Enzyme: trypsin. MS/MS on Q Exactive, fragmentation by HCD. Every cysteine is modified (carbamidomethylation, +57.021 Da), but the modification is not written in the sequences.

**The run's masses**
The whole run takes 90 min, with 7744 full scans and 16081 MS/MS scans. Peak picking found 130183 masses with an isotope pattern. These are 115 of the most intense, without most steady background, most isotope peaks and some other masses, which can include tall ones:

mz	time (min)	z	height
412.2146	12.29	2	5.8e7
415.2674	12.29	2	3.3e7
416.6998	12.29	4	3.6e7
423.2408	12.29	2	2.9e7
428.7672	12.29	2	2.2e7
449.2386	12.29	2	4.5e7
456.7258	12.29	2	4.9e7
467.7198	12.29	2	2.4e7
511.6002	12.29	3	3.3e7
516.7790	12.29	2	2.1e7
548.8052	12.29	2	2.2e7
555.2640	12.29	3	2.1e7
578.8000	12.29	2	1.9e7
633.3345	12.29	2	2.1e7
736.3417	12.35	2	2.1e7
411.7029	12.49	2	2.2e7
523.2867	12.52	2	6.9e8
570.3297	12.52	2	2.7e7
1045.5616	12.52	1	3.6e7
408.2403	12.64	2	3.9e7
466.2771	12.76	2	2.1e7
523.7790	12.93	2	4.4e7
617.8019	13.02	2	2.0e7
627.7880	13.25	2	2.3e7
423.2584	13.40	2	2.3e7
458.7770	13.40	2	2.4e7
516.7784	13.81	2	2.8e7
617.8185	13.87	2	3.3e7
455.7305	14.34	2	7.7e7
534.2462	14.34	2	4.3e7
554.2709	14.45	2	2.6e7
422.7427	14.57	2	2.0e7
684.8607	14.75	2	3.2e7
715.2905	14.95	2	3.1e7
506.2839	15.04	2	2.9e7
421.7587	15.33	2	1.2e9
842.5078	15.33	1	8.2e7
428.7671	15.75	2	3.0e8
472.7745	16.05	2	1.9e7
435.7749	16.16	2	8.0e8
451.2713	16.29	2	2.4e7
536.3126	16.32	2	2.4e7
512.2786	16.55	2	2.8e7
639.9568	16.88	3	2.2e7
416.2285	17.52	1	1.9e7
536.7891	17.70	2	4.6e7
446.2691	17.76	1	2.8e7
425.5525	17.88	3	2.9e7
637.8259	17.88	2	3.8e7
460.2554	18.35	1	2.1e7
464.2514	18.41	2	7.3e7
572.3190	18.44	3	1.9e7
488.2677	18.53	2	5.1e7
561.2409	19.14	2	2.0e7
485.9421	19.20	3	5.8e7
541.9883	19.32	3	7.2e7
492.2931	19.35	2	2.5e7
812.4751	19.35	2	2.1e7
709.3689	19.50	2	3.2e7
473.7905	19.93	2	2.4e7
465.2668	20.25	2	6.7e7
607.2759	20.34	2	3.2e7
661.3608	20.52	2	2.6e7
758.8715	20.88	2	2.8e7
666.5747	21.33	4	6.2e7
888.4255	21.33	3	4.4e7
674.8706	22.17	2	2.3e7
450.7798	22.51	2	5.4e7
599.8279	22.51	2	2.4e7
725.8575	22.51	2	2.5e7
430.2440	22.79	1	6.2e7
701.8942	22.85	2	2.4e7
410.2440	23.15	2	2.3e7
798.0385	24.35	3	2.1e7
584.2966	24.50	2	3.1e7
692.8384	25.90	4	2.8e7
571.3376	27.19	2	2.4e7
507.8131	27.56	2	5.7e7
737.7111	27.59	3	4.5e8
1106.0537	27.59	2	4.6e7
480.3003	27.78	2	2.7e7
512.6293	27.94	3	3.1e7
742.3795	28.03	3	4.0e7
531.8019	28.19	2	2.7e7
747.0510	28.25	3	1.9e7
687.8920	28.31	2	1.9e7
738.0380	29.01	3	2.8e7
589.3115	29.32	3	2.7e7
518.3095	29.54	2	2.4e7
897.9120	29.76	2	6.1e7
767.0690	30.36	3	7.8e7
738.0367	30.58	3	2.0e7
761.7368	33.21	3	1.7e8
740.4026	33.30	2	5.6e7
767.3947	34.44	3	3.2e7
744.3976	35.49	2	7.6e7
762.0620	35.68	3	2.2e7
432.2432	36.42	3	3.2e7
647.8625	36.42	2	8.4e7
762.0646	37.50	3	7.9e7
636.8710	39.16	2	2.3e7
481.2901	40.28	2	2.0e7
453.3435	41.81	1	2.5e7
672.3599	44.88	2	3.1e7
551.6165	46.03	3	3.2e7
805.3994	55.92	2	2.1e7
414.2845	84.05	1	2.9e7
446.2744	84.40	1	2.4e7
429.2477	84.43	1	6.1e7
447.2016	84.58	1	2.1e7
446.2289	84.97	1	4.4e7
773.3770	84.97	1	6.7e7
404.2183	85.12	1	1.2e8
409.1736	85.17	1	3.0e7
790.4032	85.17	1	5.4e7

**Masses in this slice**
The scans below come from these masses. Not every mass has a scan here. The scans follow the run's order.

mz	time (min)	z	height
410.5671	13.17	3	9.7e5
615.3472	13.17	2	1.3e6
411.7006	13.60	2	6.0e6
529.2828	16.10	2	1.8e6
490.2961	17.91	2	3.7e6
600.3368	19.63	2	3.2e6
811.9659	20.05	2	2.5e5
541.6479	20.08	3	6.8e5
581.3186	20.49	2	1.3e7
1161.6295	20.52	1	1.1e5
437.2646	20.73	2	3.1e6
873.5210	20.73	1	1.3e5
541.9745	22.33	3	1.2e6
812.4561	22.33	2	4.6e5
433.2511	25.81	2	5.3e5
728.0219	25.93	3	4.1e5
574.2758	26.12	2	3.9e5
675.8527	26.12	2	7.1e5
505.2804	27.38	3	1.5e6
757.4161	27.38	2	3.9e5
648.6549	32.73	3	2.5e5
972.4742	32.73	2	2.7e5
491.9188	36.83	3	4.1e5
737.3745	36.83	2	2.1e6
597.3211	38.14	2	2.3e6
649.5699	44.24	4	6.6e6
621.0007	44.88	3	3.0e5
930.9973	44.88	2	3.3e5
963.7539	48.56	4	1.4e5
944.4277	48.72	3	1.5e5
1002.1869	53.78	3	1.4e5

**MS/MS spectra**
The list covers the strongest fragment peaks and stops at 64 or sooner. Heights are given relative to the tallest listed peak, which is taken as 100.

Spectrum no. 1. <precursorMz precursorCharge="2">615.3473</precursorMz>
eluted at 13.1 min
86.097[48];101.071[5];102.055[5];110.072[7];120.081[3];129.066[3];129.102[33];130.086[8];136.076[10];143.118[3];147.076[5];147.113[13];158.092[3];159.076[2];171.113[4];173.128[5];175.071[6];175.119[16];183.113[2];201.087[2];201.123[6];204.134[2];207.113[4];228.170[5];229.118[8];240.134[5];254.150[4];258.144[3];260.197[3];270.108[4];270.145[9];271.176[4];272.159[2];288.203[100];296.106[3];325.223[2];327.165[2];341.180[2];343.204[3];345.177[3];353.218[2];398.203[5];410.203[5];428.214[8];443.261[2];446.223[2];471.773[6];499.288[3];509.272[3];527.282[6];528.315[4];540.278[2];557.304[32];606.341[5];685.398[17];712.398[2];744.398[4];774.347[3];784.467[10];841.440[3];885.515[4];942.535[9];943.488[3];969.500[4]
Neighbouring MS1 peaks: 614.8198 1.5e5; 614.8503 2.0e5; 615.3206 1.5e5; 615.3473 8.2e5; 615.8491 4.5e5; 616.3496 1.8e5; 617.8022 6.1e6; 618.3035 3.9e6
Proposed peptide: SSLGTVKPGDLR
Probability correct: 0.99
Ion assignments:
86.097  Imm-L/I
143.118  int(LG-CO)
147.076  a2
158.092  y1-NH3
159.076  int(GT)
171.113  int(LG)
173.128  int(SL-CO)
175.071  b2
175.119  y1
183.113  int(SL-H2O)
201.123  int(SL)
228.170  int(VK)
229.118  int(DL)
240.134  int(SLG-H2O)
254.150  int(LGT-H2O)
258.144  int(SLG)
270.108  int(PGD)
270.145  b3-H2O
271.176  y2-NH3
272.159  int(LGT)
288.203  y2
325.223  int(VKP)
327.165  b4-H2O
343.204  y6++
345.177  b4
398.203  int(KPGD)
428.214  b5-H2O
443.261  y8++
446.223  b5
471.773  y9++
527.282  b6-H2O
528.315  y10++
540.278  y5-NH3
557.304  y5
606.341  parent-H2O++
685.398  y6
784.467  y7
885.515  y8
942.535  y9

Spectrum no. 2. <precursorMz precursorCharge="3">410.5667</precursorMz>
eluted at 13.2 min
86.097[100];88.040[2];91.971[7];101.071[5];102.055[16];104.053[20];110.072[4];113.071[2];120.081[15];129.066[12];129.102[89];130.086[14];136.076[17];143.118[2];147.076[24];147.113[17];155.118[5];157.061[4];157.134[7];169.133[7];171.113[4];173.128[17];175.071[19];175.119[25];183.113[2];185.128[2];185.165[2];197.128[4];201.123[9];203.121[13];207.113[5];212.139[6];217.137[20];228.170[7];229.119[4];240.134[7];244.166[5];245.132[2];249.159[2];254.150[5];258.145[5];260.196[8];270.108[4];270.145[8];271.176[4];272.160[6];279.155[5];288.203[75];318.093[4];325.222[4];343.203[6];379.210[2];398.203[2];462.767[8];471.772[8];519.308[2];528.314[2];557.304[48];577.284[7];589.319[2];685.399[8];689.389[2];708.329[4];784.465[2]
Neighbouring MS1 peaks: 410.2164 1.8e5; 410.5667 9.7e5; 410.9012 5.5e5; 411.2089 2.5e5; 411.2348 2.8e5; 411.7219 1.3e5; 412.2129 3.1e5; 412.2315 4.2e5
The same neutral mass as scan 1, at another charge and at about the same time. The peaks in common include that scan's y1, y2, y5, y6, y6++, y7, y9++ and y10++.
Proposed peptide: SSLGTVKPGDLR
Probability correct: 0.99
Ion assignments:
86.097  Imm-L/I
88.040  Imm-D
143.118  int(LG-CO)
147.076  a2
157.061  b2-H2O
171.113  int(LG)
173.128  int(SL-CO)
175.071  b2
175.119  y1
183.113  int(SL-H2O)
201.123  int(SL)
228.170  int(VK)
229.119  int(DL)
240.134  int(SLG-H2O)
254.150  int(LGT-H2O)
258.145  int(SLG)
270.108  int(PGD)
270.145  b3-H2O
271.176  y2-NH3
272.160  int(LGT)
279.155  y5++
288.203  y2
325.222  int(VKP)
343.203  y6++
398.203  int(KPGD)
462.767  y9-H2O++
471.772  y9++
519.308  y10-H2O++
528.314  y10++
557.304  y5
685.399  y6
784.465  y7

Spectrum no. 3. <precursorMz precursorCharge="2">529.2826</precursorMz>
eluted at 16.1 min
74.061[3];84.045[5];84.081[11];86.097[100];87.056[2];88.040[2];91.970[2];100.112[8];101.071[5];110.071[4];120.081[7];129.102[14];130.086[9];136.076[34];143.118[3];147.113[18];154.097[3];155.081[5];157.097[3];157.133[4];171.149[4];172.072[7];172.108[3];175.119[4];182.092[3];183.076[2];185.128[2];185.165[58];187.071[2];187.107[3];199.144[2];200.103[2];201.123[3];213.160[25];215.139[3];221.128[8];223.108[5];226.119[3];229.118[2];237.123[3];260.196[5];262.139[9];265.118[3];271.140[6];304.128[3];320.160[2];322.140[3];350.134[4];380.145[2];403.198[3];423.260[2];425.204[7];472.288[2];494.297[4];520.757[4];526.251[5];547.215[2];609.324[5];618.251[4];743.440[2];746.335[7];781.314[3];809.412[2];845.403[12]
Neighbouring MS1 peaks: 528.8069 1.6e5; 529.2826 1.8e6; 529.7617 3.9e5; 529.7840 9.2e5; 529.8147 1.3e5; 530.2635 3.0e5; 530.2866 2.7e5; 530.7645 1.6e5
Proposed peptide: IVVGYTYDK
Probability correct: 0.95
Ion assignments:
74.061  Imm-T
84.081  Imm-K-NH3
86.097  Imm-L/I
88.040  Imm-D
129.102  y1-H2O
130.086  y1-NH3
136.076  Imm-Y
147.113  y1
157.097  int(VG)
171.149  int(VV-CO)
185.165  a2
199.144  int(VV)
213.160  b2
237.123  int(YT-CO)
262.139  y2
265.118  int(YT)
304.128  int(GYT-H2O)
320.160  int(VGY)
322.140  int(GYT)
380.145  int(TYD)
425.204  y3
526.251  y4
746.335  y6
845.403  y7

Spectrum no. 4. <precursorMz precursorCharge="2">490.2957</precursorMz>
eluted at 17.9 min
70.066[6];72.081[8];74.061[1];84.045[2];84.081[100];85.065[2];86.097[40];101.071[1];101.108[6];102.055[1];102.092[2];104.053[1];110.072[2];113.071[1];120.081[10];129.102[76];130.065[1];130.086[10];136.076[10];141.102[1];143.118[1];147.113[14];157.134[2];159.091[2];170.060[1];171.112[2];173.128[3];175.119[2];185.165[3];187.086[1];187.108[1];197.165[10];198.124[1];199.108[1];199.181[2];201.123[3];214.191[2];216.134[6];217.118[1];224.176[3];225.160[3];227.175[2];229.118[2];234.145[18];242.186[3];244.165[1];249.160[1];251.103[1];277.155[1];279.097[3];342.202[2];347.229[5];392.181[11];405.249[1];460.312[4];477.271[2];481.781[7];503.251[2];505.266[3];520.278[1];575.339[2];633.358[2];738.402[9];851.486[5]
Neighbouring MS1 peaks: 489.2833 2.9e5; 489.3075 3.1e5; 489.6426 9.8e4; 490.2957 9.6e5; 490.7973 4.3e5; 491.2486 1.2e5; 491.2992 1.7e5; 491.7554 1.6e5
Proposed peptide: KLYDLLSK
Probability correct: 0.99
Ion assignments:
84.081  Imm-K-NH3
86.097  Imm-L/I
101.108  a1
129.102  y1-H2O
130.086  y1-NH3
136.076  Imm-Y
147.113  y1
214.191  a2
216.134  y2-H2O
217.118  y2-NH3
224.176  b2-H2O
225.160  b2-NH3
234.145  y2
242.186  b2
342.202  int(DLL)
347.229  y3
392.181  int(LYD)
405.249  b3
460.312  y4
481.781  parent-NH3++
503.251  b4-NH3
505.266  int(LYDL)
520.278  b4
575.339  y5
633.358  b5
738.402  y6
851.486  y7

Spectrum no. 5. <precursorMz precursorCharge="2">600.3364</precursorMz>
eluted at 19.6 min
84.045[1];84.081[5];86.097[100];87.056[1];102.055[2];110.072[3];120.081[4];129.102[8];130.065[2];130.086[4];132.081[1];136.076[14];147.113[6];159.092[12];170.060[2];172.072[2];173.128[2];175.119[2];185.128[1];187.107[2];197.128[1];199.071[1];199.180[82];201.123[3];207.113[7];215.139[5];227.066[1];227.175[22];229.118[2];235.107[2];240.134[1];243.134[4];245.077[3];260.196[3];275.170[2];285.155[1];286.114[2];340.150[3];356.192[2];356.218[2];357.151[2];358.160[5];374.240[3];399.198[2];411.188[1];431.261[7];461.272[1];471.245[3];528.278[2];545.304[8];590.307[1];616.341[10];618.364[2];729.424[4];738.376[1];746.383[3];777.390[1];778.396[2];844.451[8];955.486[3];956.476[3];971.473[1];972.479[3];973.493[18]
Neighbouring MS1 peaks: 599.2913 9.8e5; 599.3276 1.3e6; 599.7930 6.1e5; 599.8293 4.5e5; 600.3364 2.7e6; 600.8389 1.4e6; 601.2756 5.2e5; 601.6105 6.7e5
Proposed peptide: LIEDLANGNIK
Probability correct: 0.99
Ion assignments:
84.045  Imm-E-H2O
84.081  Imm-K-NH3
86.097  Imm-L/I
87.056  Imm-N
102.055  Imm-E
129.102  y1-H2O
130.086  y1-NH3
147.113  y1
172.072  int(NG)
185.128  int(LA)
199.180  a2
201.123  int(DL-CO)
215.139  int(IE-CO)
227.066  int(ED-H2O)
227.175  b2
229.118  int(DL)
243.134  int(IE)
245.077  int(ED)
260.196  y2
285.155  int(GNI)
286.114  int(NGN)
340.150  int(IED-H2O)
356.192  int(LANG)
356.218  b3
357.151  int(ANGN)
358.160  int(IED)
374.240  y3
399.198  int(NGNI)
431.261  y4
471.245  b4
528.278  y5-NH3
545.304  y5
616.341  y6
729.424  y7
844.451  y8
955.486  y9-H2O
956.476  y9-NH3
973.493  y9

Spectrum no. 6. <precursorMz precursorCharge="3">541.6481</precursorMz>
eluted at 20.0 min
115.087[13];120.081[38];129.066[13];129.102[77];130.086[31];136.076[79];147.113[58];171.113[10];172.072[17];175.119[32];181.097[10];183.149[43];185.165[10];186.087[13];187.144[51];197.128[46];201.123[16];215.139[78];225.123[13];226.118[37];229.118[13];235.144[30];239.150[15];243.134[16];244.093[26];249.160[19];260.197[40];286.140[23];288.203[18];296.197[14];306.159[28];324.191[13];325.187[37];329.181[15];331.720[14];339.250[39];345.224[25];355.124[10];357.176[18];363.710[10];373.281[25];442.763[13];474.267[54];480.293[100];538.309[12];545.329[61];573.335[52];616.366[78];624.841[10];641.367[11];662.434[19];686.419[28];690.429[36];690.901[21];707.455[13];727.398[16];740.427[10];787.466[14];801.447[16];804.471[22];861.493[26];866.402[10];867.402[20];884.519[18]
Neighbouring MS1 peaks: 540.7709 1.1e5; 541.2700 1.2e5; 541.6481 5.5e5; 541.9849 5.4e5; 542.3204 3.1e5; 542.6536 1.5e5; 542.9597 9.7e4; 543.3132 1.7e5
Proposed peptide: ELVRPINGQAGDLLK
Probability correct: 0.99
Ion assignments:
129.066  int(AG)
129.102  y1-H2O
130.086  y1-NH3
147.113  y1
172.072  int(NG)
186.087  int(GQ)
187.144  y3++
201.123  int(DL-CO)
215.139  a2
225.123  b2-H2O
229.118  int(DL)
243.134  b2
244.093  int(AGD)
260.197  y2
286.140  int(GDL)
324.191  b3-H2O
325.187  int(PIN)
357.176  int(AGDL)
363.710  y7-H2O++
373.281  y3
480.293  b4-H2O
545.329  y5
616.366  y6
641.367  y12++
690.429  b6-H2O
690.901  y13++
727.398  y7-NH3
801.447  y8
804.471  b7-H2O
861.493  b8-H2O
Probably co-isolated: KVPQVSTPTLVEVAR/3 at m/z 541.99, with y1 175.119, y3 345.224, y4 474.267, y5 573.335, y6 686.419, b7 740.427, y7 787.466, y8 884.519

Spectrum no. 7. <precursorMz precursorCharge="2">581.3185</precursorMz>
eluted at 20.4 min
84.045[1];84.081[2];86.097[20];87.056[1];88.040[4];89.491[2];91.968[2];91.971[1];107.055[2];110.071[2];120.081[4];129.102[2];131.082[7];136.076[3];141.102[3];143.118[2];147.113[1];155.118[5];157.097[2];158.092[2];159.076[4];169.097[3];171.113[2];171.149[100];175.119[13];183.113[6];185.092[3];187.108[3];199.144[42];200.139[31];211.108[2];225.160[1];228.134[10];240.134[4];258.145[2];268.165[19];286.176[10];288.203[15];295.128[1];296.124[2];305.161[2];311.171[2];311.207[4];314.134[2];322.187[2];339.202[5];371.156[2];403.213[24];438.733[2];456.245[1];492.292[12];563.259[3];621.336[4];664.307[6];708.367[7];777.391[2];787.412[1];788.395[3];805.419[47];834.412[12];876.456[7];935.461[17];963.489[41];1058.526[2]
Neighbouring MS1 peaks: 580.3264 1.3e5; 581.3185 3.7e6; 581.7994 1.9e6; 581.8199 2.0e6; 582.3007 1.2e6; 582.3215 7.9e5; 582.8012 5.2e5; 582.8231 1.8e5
Proposed peptide: VVSAPSEGLFR
Probability correct: 0.99
Ion assignments:
84.045  Imm-E-H2O
86.097  Imm-L/I
120.081  Imm-F
131.082  int(SA-CO)
141.102  int(AP-CO)
143.118  int(GL-CO)
157.097  int(PS-CO)
158.092  y1-NH3
159.076  int(SA)
169.097  int(AP)
171.113  int(GL)
171.149  a2
175.119  y1
185.092  int(PS)
187.108  int(VS)
199.144  b2
240.134  int(VSA-H2O)
258.145  int(VSA)
268.165  b3-H2O
286.176  b3
296.124  int(PSE-H2O)
305.161  y2-NH3
311.171  y5++
314.134  int(PSE)
322.187  y2
339.202  b4-H2O
371.156  int(PSEG)
403.213  y7++
438.733  y8++
492.292  y4
621.336  y5
708.367  y6
787.412  y7-H2O
788.395  y7-NH3
805.419  y7
876.456  y8
963.489  y9

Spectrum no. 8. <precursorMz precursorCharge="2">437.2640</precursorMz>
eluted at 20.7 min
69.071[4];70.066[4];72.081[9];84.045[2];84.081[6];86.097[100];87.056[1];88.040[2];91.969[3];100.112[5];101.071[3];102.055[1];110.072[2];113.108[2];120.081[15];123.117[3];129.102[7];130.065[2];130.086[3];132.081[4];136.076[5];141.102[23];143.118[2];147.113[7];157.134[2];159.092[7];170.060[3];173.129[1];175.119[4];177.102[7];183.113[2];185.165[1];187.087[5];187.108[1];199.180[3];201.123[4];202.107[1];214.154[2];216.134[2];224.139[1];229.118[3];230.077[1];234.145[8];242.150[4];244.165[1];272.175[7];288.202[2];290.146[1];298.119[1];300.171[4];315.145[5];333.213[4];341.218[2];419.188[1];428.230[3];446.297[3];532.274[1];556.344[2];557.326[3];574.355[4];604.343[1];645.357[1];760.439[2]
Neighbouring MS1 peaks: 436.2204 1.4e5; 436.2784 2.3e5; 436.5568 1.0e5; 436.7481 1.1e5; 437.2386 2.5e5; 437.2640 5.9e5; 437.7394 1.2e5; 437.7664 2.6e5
Proposed peptide: IWQLVSK
Probability correct: 0.98
Ion assignments:
72.081  Imm-V
84.045  Imm-Q-NH3
84.081  Imm-K-NH3
86.097  Imm-L/I
101.071  Imm-Q
129.102  y1-H2O
130.086  y1-NH3
147.113  y1
159.092  Imm-W
187.108  int(VS)
214.154  int(QL-CO)
216.134  y2-H2O
234.145  y2
242.150  int(QL)
272.175  a2
300.171  b2
315.145  int(WQ)
333.213  y3
341.218  int(QLV)
428.230  b3
446.297  y4
556.344  y5-H2O
557.326  y5-NH3
574.355  y5
760.439  y6

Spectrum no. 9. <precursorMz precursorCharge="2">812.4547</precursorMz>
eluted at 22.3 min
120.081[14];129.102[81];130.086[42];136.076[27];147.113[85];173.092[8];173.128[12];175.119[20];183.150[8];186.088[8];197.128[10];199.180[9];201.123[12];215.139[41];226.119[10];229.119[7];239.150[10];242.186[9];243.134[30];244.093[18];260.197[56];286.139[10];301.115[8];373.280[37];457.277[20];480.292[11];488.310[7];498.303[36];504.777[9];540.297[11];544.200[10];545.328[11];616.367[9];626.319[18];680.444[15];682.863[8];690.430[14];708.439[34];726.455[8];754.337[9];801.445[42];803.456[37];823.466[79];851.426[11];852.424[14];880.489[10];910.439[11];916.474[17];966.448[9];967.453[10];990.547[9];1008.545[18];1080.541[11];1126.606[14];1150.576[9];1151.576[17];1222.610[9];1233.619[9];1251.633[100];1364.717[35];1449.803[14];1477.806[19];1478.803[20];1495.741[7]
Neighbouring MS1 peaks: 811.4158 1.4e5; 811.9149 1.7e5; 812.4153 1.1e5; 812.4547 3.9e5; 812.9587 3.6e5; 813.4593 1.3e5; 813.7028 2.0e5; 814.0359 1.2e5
Against scan 6, the neutral mass is about 0.97 Da heavier. The peaks in common include that scan's b2, y1, y2, y3, y5, y6 and y8.
Proposed peptide: ELVRPIN[+0.9840]GQAGDLLK
Probability correct: 0.99
Ion assignments:
129.102  y1-H2O
130.086  y1-NH3
147.113  y1
186.088  int(GQ)
201.123  int(IN[+0.9840]-CO)
215.139  a2
229.119  int(IN[+0.9840])
242.186  y2-H2O
243.134  b2
244.093  int(AGD)
260.197  y2
286.139  int(IN[+0.9840]G)
301.115  int(N[+0.9840]GQ)
373.280  y3
480.292  b4-H2O
488.310  y4
498.303  b4
504.777  b9++
540.297  b10++
545.328  y5
616.367  y6
626.319  b12++
680.444  a6
682.863  b13++
690.430  b6-H2O
708.439  b6
801.445  y8
803.456  parent-H2O++
823.466  b7
880.489  b8
916.474  y9
1008.545  b9
1126.606  y11
1233.619  b12-H2O
1251.633  b12
1364.717  b13
1449.803  a14
1477.806  b14
1478.803  b14 M+1

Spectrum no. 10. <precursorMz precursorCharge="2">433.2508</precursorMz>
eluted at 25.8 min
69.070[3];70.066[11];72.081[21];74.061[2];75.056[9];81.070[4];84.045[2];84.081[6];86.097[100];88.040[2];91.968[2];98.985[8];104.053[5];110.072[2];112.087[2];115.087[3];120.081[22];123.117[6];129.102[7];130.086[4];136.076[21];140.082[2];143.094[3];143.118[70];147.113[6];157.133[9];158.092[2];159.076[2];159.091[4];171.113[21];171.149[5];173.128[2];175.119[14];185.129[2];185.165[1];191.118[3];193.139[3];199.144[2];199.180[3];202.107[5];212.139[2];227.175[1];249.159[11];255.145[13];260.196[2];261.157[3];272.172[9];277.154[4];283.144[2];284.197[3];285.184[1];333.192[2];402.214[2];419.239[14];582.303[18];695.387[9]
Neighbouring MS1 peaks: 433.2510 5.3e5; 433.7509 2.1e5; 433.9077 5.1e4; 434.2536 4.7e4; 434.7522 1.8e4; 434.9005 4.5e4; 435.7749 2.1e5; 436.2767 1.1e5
Proposed peptide: LGIYFPR
Probability correct: 0.40
Competing matches: IGIYFPR [0.40]
Ion assignments for the first candidate:
70.066  Imm-P
86.097  Imm-L/I
112.087  Imm-R-NH3
120.081  Imm-F
136.076  Imm-Y
143.118  a2
158.092  y1-NH3
171.113  b2
175.119  y1
249.159  int(IY-CO)
255.145  y2-NH3
272.172  y2
277.154  int(IY)
283.144  y4-NH3++
284.197  b3
402.214  y3-NH3
419.239  y3
582.303  y4
695.387  y5

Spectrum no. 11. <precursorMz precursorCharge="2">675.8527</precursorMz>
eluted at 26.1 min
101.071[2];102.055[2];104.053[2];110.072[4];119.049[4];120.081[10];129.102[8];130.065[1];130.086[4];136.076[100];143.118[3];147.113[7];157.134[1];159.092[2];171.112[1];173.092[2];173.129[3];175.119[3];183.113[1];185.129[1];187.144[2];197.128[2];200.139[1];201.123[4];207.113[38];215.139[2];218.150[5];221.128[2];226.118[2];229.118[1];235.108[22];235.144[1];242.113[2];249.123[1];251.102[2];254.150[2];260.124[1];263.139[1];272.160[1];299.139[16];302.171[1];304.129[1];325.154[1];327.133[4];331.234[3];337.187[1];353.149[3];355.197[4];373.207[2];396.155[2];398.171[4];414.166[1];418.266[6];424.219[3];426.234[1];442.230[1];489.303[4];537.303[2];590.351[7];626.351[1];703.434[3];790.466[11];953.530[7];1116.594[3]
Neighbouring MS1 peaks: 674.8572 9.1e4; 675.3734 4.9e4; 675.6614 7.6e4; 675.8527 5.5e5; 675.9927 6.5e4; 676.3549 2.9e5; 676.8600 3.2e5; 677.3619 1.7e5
Proposed peptide: AYYYSITASLAK
Probability correct: 0.99
Ion assignments:
129.102  y1-H2O
130.086  y1-NH3
136.076  Imm-Y
147.113  y1
157.134  int(LA-CO)
173.092  int(TA)
185.129  int(LA)
187.144  int(IT-CO)
197.128  int(IT-H2O)
200.139  y2-H2O
201.123  y2-NH3
207.113  a2
215.139  int(IT)
218.150  y2
235.108  b2
242.113  int(TAS-H2O)
251.102  int(YS)
254.150  int(ASL-H2O)
260.124  int(TAS)
272.160  int(ASL)
299.139  int(YY-CO)
302.171  int(SIT)
327.133  int(YY)
331.234  y3
373.207  int(SITA)
396.155  int(YYS-H2O)
398.171  b3
414.166  int(YYS)
418.266  y4
489.303  y5
590.351  y6
703.434  y7
790.466  y8
953.530  y9
1116.594  y10

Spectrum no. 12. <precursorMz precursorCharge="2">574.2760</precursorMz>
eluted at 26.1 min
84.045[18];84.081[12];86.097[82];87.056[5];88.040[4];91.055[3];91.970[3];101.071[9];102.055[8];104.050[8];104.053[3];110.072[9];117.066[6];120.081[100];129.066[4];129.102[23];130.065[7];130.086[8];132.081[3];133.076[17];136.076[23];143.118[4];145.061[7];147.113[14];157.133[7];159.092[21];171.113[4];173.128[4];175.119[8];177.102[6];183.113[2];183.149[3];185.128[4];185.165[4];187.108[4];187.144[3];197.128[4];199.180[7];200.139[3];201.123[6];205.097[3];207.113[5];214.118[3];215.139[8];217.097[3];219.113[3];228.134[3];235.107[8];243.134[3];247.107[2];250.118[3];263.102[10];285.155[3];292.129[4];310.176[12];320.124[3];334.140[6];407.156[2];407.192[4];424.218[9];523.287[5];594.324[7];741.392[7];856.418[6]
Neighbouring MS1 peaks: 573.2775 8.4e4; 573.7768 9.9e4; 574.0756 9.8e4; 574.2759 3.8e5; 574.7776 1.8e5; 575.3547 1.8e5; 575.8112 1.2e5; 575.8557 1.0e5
Proposed peptide: SGFDFAVNYK
Probability correct: 0.99
Ion assignments:
84.081  Imm-K-NH3
87.056  Imm-N
88.040  Imm-D
117.066  a2
120.081  Imm-F
129.102  y1-H2O
130.086  y1-NH3
136.076  Imm-Y
145.061  b2
147.113  y1
285.155  int(AVN)
292.129  b3
310.176  y2
320.124  int(GFD)
334.140  int(DFA)
407.156  b4
407.192  y3-NH3
424.218  y3
523.287  y4
594.324  y5
741.392  y6
856.418  y7

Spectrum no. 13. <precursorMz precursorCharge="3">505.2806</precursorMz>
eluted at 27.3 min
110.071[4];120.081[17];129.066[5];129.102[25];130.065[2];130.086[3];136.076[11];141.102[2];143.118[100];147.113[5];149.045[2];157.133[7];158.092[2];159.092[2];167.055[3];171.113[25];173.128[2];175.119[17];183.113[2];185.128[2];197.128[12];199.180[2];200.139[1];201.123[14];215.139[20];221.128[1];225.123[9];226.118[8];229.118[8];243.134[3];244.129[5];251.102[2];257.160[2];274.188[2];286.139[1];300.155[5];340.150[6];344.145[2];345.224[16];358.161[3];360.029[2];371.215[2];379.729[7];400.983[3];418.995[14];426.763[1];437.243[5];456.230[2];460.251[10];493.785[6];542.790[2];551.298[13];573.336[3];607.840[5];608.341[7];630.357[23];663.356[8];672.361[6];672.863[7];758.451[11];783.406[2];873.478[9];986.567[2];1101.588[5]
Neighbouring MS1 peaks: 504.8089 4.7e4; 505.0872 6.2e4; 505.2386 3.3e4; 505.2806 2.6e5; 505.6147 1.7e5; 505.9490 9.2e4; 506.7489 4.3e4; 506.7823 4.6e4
Proposed peptide: GIEIDLDKGIDAVR
Probability correct: 0.99
Ion assignments:
143.118  a2
158.092  y1-NH3
171.113  b2
175.119  y1
201.123  int(ID-CO)
215.139  int(IE-CO)
225.123  int(IE-H2O)
229.118  int(ID)
243.134  int(IE)
244.129  int(DK)
257.160  y2-NH3
274.188  y2
286.139  int(GID)
300.155  b3
340.150  int(EID-H2O)
344.145  int(DLD)
345.224  y3
358.161  int(EID)
371.215  y7-NH3++
379.729  y7++
437.243  y8++
460.251  y4
493.785  y9++
542.790  y10-NH3++
551.298  y10++
573.336  y5
607.840  y11++
608.341  y11++ M+1
630.357  y6
663.356  y12-H2O++
672.361  y12++
672.863  y12++ M+1
758.451  y7
873.478  y8
986.567  y9
1101.588  y10

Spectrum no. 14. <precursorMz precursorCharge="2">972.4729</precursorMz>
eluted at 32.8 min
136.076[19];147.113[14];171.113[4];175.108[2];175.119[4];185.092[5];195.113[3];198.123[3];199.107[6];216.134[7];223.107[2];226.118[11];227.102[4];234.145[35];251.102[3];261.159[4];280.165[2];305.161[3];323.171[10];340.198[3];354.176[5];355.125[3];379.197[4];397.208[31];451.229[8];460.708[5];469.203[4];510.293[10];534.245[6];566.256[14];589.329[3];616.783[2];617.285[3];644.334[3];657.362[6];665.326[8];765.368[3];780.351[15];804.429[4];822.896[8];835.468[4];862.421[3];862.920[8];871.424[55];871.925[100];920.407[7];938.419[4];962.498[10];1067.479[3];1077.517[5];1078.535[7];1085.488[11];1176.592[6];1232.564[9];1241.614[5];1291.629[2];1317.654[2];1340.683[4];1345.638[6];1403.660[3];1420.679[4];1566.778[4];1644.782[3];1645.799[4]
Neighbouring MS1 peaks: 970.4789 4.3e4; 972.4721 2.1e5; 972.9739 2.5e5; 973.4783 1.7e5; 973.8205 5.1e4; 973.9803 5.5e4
Proposed peptide: TTPPQQDVDGTFFLYSK
Probability correct: 0.99
Ion assignments:
136.076  Imm-Y
147.113  y1
171.113  int(TP-CO)
175.108  a2
185.092  b2-H2O
195.113  int(PP)
198.123  int(PQ-CO)
199.107  int(TP)
216.134  y2-H2O
223.107  int(YS-CO)
226.118  int(PQ)
234.145  y2
251.102  int(YS)
261.159  int(FL)
323.171  int(PPQ)
354.176  int(PQQ)
379.197  b4-H2O
397.208  b4
451.229  int(PPQQ)
469.203  int(PQQD)
510.293  y4
566.256  int(PPQQD)
657.362  y5
665.326  int(PPQQDV)
765.368  y13-H2O++
804.429  y6
822.896  y14++
862.421  y15-H2O++
862.920  y15-NH3++
871.424  y15++
871.925  y15++ M+1
962.498  y8
1077.517  y9
1176.592  y10
1291.629  y11
1644.782  y14
1645.799  y14 M+1

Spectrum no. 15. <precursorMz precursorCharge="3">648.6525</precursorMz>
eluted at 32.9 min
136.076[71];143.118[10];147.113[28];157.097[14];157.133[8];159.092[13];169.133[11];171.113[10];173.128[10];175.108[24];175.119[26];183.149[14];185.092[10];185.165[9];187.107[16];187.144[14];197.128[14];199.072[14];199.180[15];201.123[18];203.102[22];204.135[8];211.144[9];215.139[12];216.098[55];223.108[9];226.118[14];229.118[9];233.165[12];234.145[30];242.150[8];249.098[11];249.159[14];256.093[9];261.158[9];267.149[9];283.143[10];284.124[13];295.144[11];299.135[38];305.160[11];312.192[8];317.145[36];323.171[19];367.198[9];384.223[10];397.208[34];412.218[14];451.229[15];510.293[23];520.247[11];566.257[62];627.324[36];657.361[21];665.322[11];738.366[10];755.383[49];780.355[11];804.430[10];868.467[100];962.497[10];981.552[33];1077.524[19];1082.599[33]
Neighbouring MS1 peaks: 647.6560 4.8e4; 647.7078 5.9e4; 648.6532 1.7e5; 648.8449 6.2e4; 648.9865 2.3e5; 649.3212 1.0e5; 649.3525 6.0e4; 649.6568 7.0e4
Same neutral mass as scan 14, at another charge and at about the same time. Shared peaks include that scan's b4, y1, y2, y4, y5, y6, y8 and y9.
Proposed peptide: TTPPQQDVDGTFFLYSK
Probability correct: 0.99
Ion assignments:
136.076  Imm-Y
147.113  y1
175.108  a2
185.092  b2-H2O
203.102  b2
234.145  y2
323.171  int(PPQ)
397.208  b4
451.229  int(PPQQ)
510.293  y4
566.257  int(PPQQD)
657.361  y5
665.322  int(PPQQDV)
804.430  y6
962.497  y8
1077.524  y9
Probably co-isolated: TNTILQSAFFR/2 at m/z 649.35, with y1 175.119, b2 216.098, b3 317.145, y5 627.324, y6 755.383, y7 868.467, y8 981.552, y9 1082.599

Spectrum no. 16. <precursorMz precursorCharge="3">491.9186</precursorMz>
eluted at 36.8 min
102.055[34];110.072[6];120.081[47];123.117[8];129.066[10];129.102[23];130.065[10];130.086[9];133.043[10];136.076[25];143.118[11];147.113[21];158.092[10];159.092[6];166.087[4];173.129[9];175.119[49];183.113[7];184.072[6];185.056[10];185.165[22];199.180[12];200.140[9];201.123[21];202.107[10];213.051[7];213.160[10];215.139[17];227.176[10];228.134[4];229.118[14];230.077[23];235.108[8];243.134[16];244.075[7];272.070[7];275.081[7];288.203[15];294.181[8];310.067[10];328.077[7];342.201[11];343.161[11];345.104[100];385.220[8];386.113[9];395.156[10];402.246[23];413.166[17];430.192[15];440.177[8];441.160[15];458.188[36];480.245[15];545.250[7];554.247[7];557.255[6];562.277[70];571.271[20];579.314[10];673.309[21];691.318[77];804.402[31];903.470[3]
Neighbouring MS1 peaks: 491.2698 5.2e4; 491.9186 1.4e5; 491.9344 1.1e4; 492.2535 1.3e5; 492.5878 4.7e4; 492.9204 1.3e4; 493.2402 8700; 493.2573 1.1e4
Proposed peptide: DNDILVIECNLR
Probability correct: 0.99
Ion assignments:
102.055  Imm-E
133.043  Imm-C(cam)
158.092  y1-NH3
175.119  y1
185.165  int(LV-CO)
199.180  int(IL-CO)
200.140  int(NL-CO)
201.123  int(DI-CO)
213.051  b2-NH3
213.160  int(LV)
215.139  int(IE-CO)
227.176  int(IL)
228.134  int(NL)
229.118  int(DI)
230.077  b2
243.134  int(IE)
275.081  int(CN)
288.203  y2
328.077  b3-NH3
342.201  int(DIL)
343.161  int(NDI)
345.104  b3
385.220  y3-NH3
402.246  y3
430.192  a4
440.177  b4-H2O
441.160  b4-NH3
458.188  b4
545.250  y4-NH3
554.247  b5-NH3
562.277  y4
571.271  b5
673.309  y5-H2O
691.318  y5
804.402  y6
903.470  y7

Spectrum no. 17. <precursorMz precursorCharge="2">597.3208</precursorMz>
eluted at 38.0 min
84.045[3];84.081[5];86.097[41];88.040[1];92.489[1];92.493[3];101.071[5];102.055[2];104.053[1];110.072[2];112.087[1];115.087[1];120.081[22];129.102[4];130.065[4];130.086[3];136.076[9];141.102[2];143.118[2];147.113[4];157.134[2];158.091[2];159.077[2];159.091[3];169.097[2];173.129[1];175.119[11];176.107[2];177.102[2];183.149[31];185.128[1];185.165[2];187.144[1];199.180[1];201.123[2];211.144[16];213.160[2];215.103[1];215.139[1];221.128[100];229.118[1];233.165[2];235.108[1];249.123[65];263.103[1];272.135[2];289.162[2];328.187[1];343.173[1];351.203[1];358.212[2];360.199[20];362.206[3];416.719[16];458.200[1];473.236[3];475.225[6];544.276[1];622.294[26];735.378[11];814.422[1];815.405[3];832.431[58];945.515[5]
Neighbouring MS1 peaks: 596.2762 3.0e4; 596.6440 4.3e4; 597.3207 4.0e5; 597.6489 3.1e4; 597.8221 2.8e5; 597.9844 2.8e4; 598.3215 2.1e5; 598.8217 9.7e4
Proposed peptide: TFLPIFDANR
Probability correct: 0.99
Ion assignments:
86.097  Imm-L/I
88.040  Imm-D
112.087  Imm-R-NH3
120.081  Imm-F
158.091  y1-NH3
175.119  y1
183.149  int(LP-CO)
211.144  int(LP)
221.128  a2
235.108  int(FD-CO)
249.123  b2
263.103  int(FD)
272.135  y2-NH3
289.162  y2
343.173  y3-NH3
358.212  int(FLP)
360.199  y3
362.206  b3
416.719  y7++
458.200  y4-NH3
473.236  int(PIFD)
475.225  y4
544.276  int(PIFDA)
622.294  y5
735.378  y6
814.422  y7-H2O
815.405  y7-NH3
832.431  y7
945.515  y8

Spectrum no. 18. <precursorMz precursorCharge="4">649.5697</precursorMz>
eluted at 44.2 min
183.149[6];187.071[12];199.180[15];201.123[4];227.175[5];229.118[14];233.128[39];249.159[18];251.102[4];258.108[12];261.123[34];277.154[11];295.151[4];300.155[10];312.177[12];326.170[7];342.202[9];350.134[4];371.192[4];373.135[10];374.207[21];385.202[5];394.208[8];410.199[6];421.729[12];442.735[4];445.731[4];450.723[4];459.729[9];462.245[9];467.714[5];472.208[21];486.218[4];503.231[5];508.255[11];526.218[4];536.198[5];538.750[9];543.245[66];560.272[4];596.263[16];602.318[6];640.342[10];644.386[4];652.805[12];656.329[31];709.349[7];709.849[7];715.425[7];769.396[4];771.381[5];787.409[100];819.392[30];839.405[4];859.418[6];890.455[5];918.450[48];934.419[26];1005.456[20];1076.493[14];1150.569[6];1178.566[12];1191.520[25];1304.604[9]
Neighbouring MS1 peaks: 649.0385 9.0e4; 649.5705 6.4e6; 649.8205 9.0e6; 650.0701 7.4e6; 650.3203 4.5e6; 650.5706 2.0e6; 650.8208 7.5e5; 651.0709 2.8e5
Proposed peptide: unidentified

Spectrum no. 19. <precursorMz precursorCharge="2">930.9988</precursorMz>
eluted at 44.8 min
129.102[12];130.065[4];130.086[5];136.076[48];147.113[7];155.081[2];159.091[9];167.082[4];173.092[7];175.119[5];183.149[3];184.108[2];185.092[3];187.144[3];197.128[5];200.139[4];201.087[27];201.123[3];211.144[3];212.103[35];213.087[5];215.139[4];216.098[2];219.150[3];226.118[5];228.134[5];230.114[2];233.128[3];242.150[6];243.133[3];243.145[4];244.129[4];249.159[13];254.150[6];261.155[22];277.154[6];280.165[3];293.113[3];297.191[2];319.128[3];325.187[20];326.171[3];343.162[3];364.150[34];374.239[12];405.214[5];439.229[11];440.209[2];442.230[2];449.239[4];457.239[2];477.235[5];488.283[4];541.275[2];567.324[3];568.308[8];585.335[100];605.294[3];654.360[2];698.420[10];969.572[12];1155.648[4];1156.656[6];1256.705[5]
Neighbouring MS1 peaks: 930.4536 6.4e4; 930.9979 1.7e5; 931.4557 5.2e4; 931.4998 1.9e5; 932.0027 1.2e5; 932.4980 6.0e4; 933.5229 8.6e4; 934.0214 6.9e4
Proposed peptide: AEYLQTWGTLIPNINK
Probability correct: 0.99
Ion assignments:
129.102  y1-H2O
130.086  y1-NH3
136.076  Imm-Y
147.113  y1
159.091  Imm-W
173.092  a2
183.149  int(IP-CO)
184.108  int(PN-CO)
187.144  int(TL-CO)
197.128  int(TL-H2O)
200.139  int(NI-CO)
201.087  b2
211.144  int(IP)
212.103  int(PN)
215.139  int(TL)
228.134  int(NI)
230.114  int(QT)
242.150  int(LQ)
243.145  y2-H2O
244.129  y2-NH3
249.159  int(YL-CO)
261.155  y2
277.154  int(YL)
293.113  int(EY)
325.187  int(IPN)
364.150  b3
374.239  y3
405.214  int(YLQ)
439.229  int(PNIN)
449.239  a4
477.235  b4
488.283  y4
568.308  y5-NH3
585.335  y5
605.294  b5
698.420  y6
969.572  y9
1155.648  y10
1256.705  y11

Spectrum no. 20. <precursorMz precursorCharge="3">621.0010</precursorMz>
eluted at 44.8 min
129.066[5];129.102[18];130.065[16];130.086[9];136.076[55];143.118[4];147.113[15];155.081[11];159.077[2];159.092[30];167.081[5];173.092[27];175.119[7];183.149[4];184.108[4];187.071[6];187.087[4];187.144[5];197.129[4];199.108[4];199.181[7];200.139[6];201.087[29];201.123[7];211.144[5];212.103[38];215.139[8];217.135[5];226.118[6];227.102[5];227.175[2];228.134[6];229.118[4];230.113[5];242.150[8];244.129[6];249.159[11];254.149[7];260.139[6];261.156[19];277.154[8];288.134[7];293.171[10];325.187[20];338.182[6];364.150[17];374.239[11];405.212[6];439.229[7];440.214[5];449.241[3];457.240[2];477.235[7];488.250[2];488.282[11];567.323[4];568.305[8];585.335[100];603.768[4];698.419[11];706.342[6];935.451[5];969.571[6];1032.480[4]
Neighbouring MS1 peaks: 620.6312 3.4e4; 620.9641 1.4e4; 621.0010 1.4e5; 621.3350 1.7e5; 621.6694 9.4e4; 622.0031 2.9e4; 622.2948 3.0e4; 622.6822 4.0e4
Same neutral mass as scan 19, at another charge and at about the same time. The peaks in common include scan 19's b4, y1, y2, y3, y4, y5, y6 and y9.
Proposed peptide: AEYLQTWGTLIPNINK
Probability correct: 0.99
Ion assignments:
129.102  y1-H2O
130.086  y1-NH3
136.076  Imm-Y
147.113  y1
159.077  int(GT)
159.092  Imm-W
173.092  a2
183.149  int(IP-CO)
184.108  int(PN-CO)
187.144  int(TL-CO)
197.129  int(TL-H2O)
199.181  int(LI-CO)
200.139  int(NI-CO)
201.087  b2
211.144  int(IP)
212.103  int(PN)
215.139  int(TL)
227.175  int(LI)
228.134  int(NI)
230.113  int(QT)
242.150  int(LQ)
244.129  y2-NH3
249.159  int(YL-CO)
260.139  int(TW-CO)
261.156  y2
277.154  int(YL)
288.134  int(TW)
293.171  y5++
325.187  int(IPN)
364.150  b3
374.239  y3
405.212  int(YLQ)
439.229  int(PNIN)
449.241  a4
477.235  b4
488.282  y4
568.305  y5-NH3
585.335  y5
698.419  y6
706.342  b6
969.571  y9
1032.480  b9-H2O

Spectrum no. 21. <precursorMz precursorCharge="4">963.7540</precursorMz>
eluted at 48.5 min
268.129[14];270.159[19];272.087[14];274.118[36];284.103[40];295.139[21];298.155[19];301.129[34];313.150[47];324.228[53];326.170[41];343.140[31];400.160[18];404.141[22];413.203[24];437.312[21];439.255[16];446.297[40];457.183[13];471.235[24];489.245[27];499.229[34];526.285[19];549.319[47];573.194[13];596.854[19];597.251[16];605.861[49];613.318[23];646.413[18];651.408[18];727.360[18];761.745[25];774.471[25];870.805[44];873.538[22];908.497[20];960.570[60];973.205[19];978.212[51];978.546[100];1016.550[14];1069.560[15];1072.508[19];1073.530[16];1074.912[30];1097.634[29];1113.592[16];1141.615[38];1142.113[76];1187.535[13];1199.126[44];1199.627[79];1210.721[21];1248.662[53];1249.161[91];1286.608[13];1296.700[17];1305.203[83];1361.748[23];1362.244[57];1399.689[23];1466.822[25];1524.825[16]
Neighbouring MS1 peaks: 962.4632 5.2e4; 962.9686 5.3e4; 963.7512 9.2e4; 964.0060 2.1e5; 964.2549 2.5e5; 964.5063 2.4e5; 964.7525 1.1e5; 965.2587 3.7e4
Proposed peptide: GVSSWNSSDPLILVDGIERPMSSVDIHSVQSISVLK
Probability correct: 0.90
Ion assignments:
313.150  b4-H2O
324.228  int(PLI)
326.170  int(DPL)
404.141  int(NSSD)
413.203  int(SDPL)
437.312  int(PLIL)
439.255  int(DPLI)
446.297  y4
499.229  b5-H2O
549.319  y10++
596.854  y11-H2O++
605.861  y11++
646.413  y6
651.408  int(PLILVD)
774.471  y7
873.538  y8
960.570  y9
978.212  y27+++
978.546  y27+++ M+1
1016.550  y28+++
1097.634  y10
1141.615  y21++
1142.113  y21++ M+1
1199.126  y22++
1199.627  y22++ M+1
1210.721  y11
1248.662  y23++
1249.161  y23++ M+1
1296.700  y24-NH3++
1305.203  y24++
1361.748  y25++
1362.244  y25++ M+1
1466.822  y27++

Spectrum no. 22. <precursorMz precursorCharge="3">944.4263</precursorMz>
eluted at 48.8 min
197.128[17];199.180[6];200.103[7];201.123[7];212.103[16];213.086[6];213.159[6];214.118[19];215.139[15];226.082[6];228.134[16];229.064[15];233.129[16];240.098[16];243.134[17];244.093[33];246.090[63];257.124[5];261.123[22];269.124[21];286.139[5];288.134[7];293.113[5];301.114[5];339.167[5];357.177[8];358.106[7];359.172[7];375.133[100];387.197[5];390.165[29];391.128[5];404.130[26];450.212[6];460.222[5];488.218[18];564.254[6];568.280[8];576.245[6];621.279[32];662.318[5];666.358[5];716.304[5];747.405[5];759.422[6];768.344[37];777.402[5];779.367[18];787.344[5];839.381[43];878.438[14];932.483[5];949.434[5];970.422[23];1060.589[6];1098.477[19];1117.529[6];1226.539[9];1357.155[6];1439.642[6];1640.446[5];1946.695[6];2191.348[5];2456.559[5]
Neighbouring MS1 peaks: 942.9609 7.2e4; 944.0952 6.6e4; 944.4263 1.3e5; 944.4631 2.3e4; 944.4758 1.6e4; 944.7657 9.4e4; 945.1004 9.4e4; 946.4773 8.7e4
Proposed peptide: MNEIPYEWGTAVNVQQM[+15.9949]AFGNSGDR via the M+1 peak
Probability correct: 0.90
Ion assignments:
229.064  b2-NH3
246.090  b2
339.167  int(NEI-H2O)
357.177  int(NEI)
358.106  b3-NH3
375.133  b3
460.222  a4
488.218  b4
576.245  int(PYEW)
970.422  y9
1098.477  y10
1226.539  y11
1439.642  y13

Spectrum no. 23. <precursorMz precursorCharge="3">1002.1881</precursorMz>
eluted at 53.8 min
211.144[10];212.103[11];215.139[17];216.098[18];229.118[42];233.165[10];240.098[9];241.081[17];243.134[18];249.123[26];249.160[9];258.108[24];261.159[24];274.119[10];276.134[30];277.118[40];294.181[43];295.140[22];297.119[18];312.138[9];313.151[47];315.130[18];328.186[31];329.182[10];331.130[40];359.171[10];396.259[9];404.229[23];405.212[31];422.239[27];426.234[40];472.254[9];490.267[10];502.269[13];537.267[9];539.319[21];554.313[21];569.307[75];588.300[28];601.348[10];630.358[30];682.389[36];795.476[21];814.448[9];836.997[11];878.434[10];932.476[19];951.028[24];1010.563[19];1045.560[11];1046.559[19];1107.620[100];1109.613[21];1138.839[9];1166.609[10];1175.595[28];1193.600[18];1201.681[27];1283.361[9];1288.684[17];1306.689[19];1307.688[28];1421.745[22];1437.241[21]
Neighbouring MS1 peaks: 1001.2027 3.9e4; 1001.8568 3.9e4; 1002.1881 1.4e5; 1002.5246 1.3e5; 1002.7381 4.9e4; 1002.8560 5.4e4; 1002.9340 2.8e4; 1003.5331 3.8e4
Proposed peptide: FSGPLKPMTFSIFEGQEPSQIIFQFK via the M+1 peak
Probability correct: 0.90
Ion assignments:
274.119  b3-H2O
294.181  y2
295.140  int(PSQ-H2O)
297.119  int(EGQ-H2O)
313.151  int(PSQ)
315.130  int(EGQ)
329.182  int(SQI)
396.259  int(GPLK)
404.229  y3-H2O
405.212  y3-NH3
422.239  y3
426.234  int(PSQI)
502.269  b5
539.319  int(PSQII)
554.313  y9++
569.307  y4
588.300  b11-H2O++
630.358  b6
682.389  y5
795.476  y6
1010.563  y8
1107.620  y9
1175.595  b11-H2O
1193.600  b11
1288.684  b12-H2O
1306.689  b12
1307.688  b12 M+1
1421.745  y12

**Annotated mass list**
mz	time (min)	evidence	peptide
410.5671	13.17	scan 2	SSLGTVKPGDLR
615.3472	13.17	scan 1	SSLGTVKPGDLR
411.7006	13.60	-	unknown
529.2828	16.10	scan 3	IVVGYTYDK
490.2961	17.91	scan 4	KLYDLLSK
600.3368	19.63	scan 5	LIEDLANGNIK
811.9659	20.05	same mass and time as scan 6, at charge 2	ELVRPINGQAGDLLK
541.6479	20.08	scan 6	ELVRPINGQAGDLLK
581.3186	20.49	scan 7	VVSAPSEGLFR
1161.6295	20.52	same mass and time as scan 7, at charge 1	VVSAPSEGLFR
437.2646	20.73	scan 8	IWQLVSK
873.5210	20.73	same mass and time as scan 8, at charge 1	IWQLVSK
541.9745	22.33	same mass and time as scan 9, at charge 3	ELVRPIN[+0.9840]GQAGDLLK
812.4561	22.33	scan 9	ELVRPIN[+0.9840]GQAGDLLK
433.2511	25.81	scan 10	LGIYFPR (only a guess)
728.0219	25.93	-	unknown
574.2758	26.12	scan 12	SGFDFAVNYK
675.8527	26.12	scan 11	AYYYSITASLAK
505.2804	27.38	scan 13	GIEIDLDKGIDAVR
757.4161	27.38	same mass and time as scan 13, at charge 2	GIEIDLDKGIDAVR
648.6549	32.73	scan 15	TTPPQQDVDGTFFLYSK
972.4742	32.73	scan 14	TTPPQQDVDGTFFLYSK
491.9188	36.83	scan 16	DNDILVIECNLR
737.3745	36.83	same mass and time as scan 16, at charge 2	DNDILVIECNLR
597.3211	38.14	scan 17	TFLPIFDANR
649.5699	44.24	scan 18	unknown
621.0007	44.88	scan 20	AEYLQTWGTLIPNINK
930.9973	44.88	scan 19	AEYLQTWGTLIPNINK
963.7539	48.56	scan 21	GVSSWNSSDPLILVDGIERPMSSVDIHSVQSISVLK
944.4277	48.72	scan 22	MNEIPYEWGTAVNVQQM[+15.9949]AFGNSGDR via the M+1 peak
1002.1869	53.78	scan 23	FSGPLKPMTFSIFEGQEPSQIIFQFK via the M+1 peak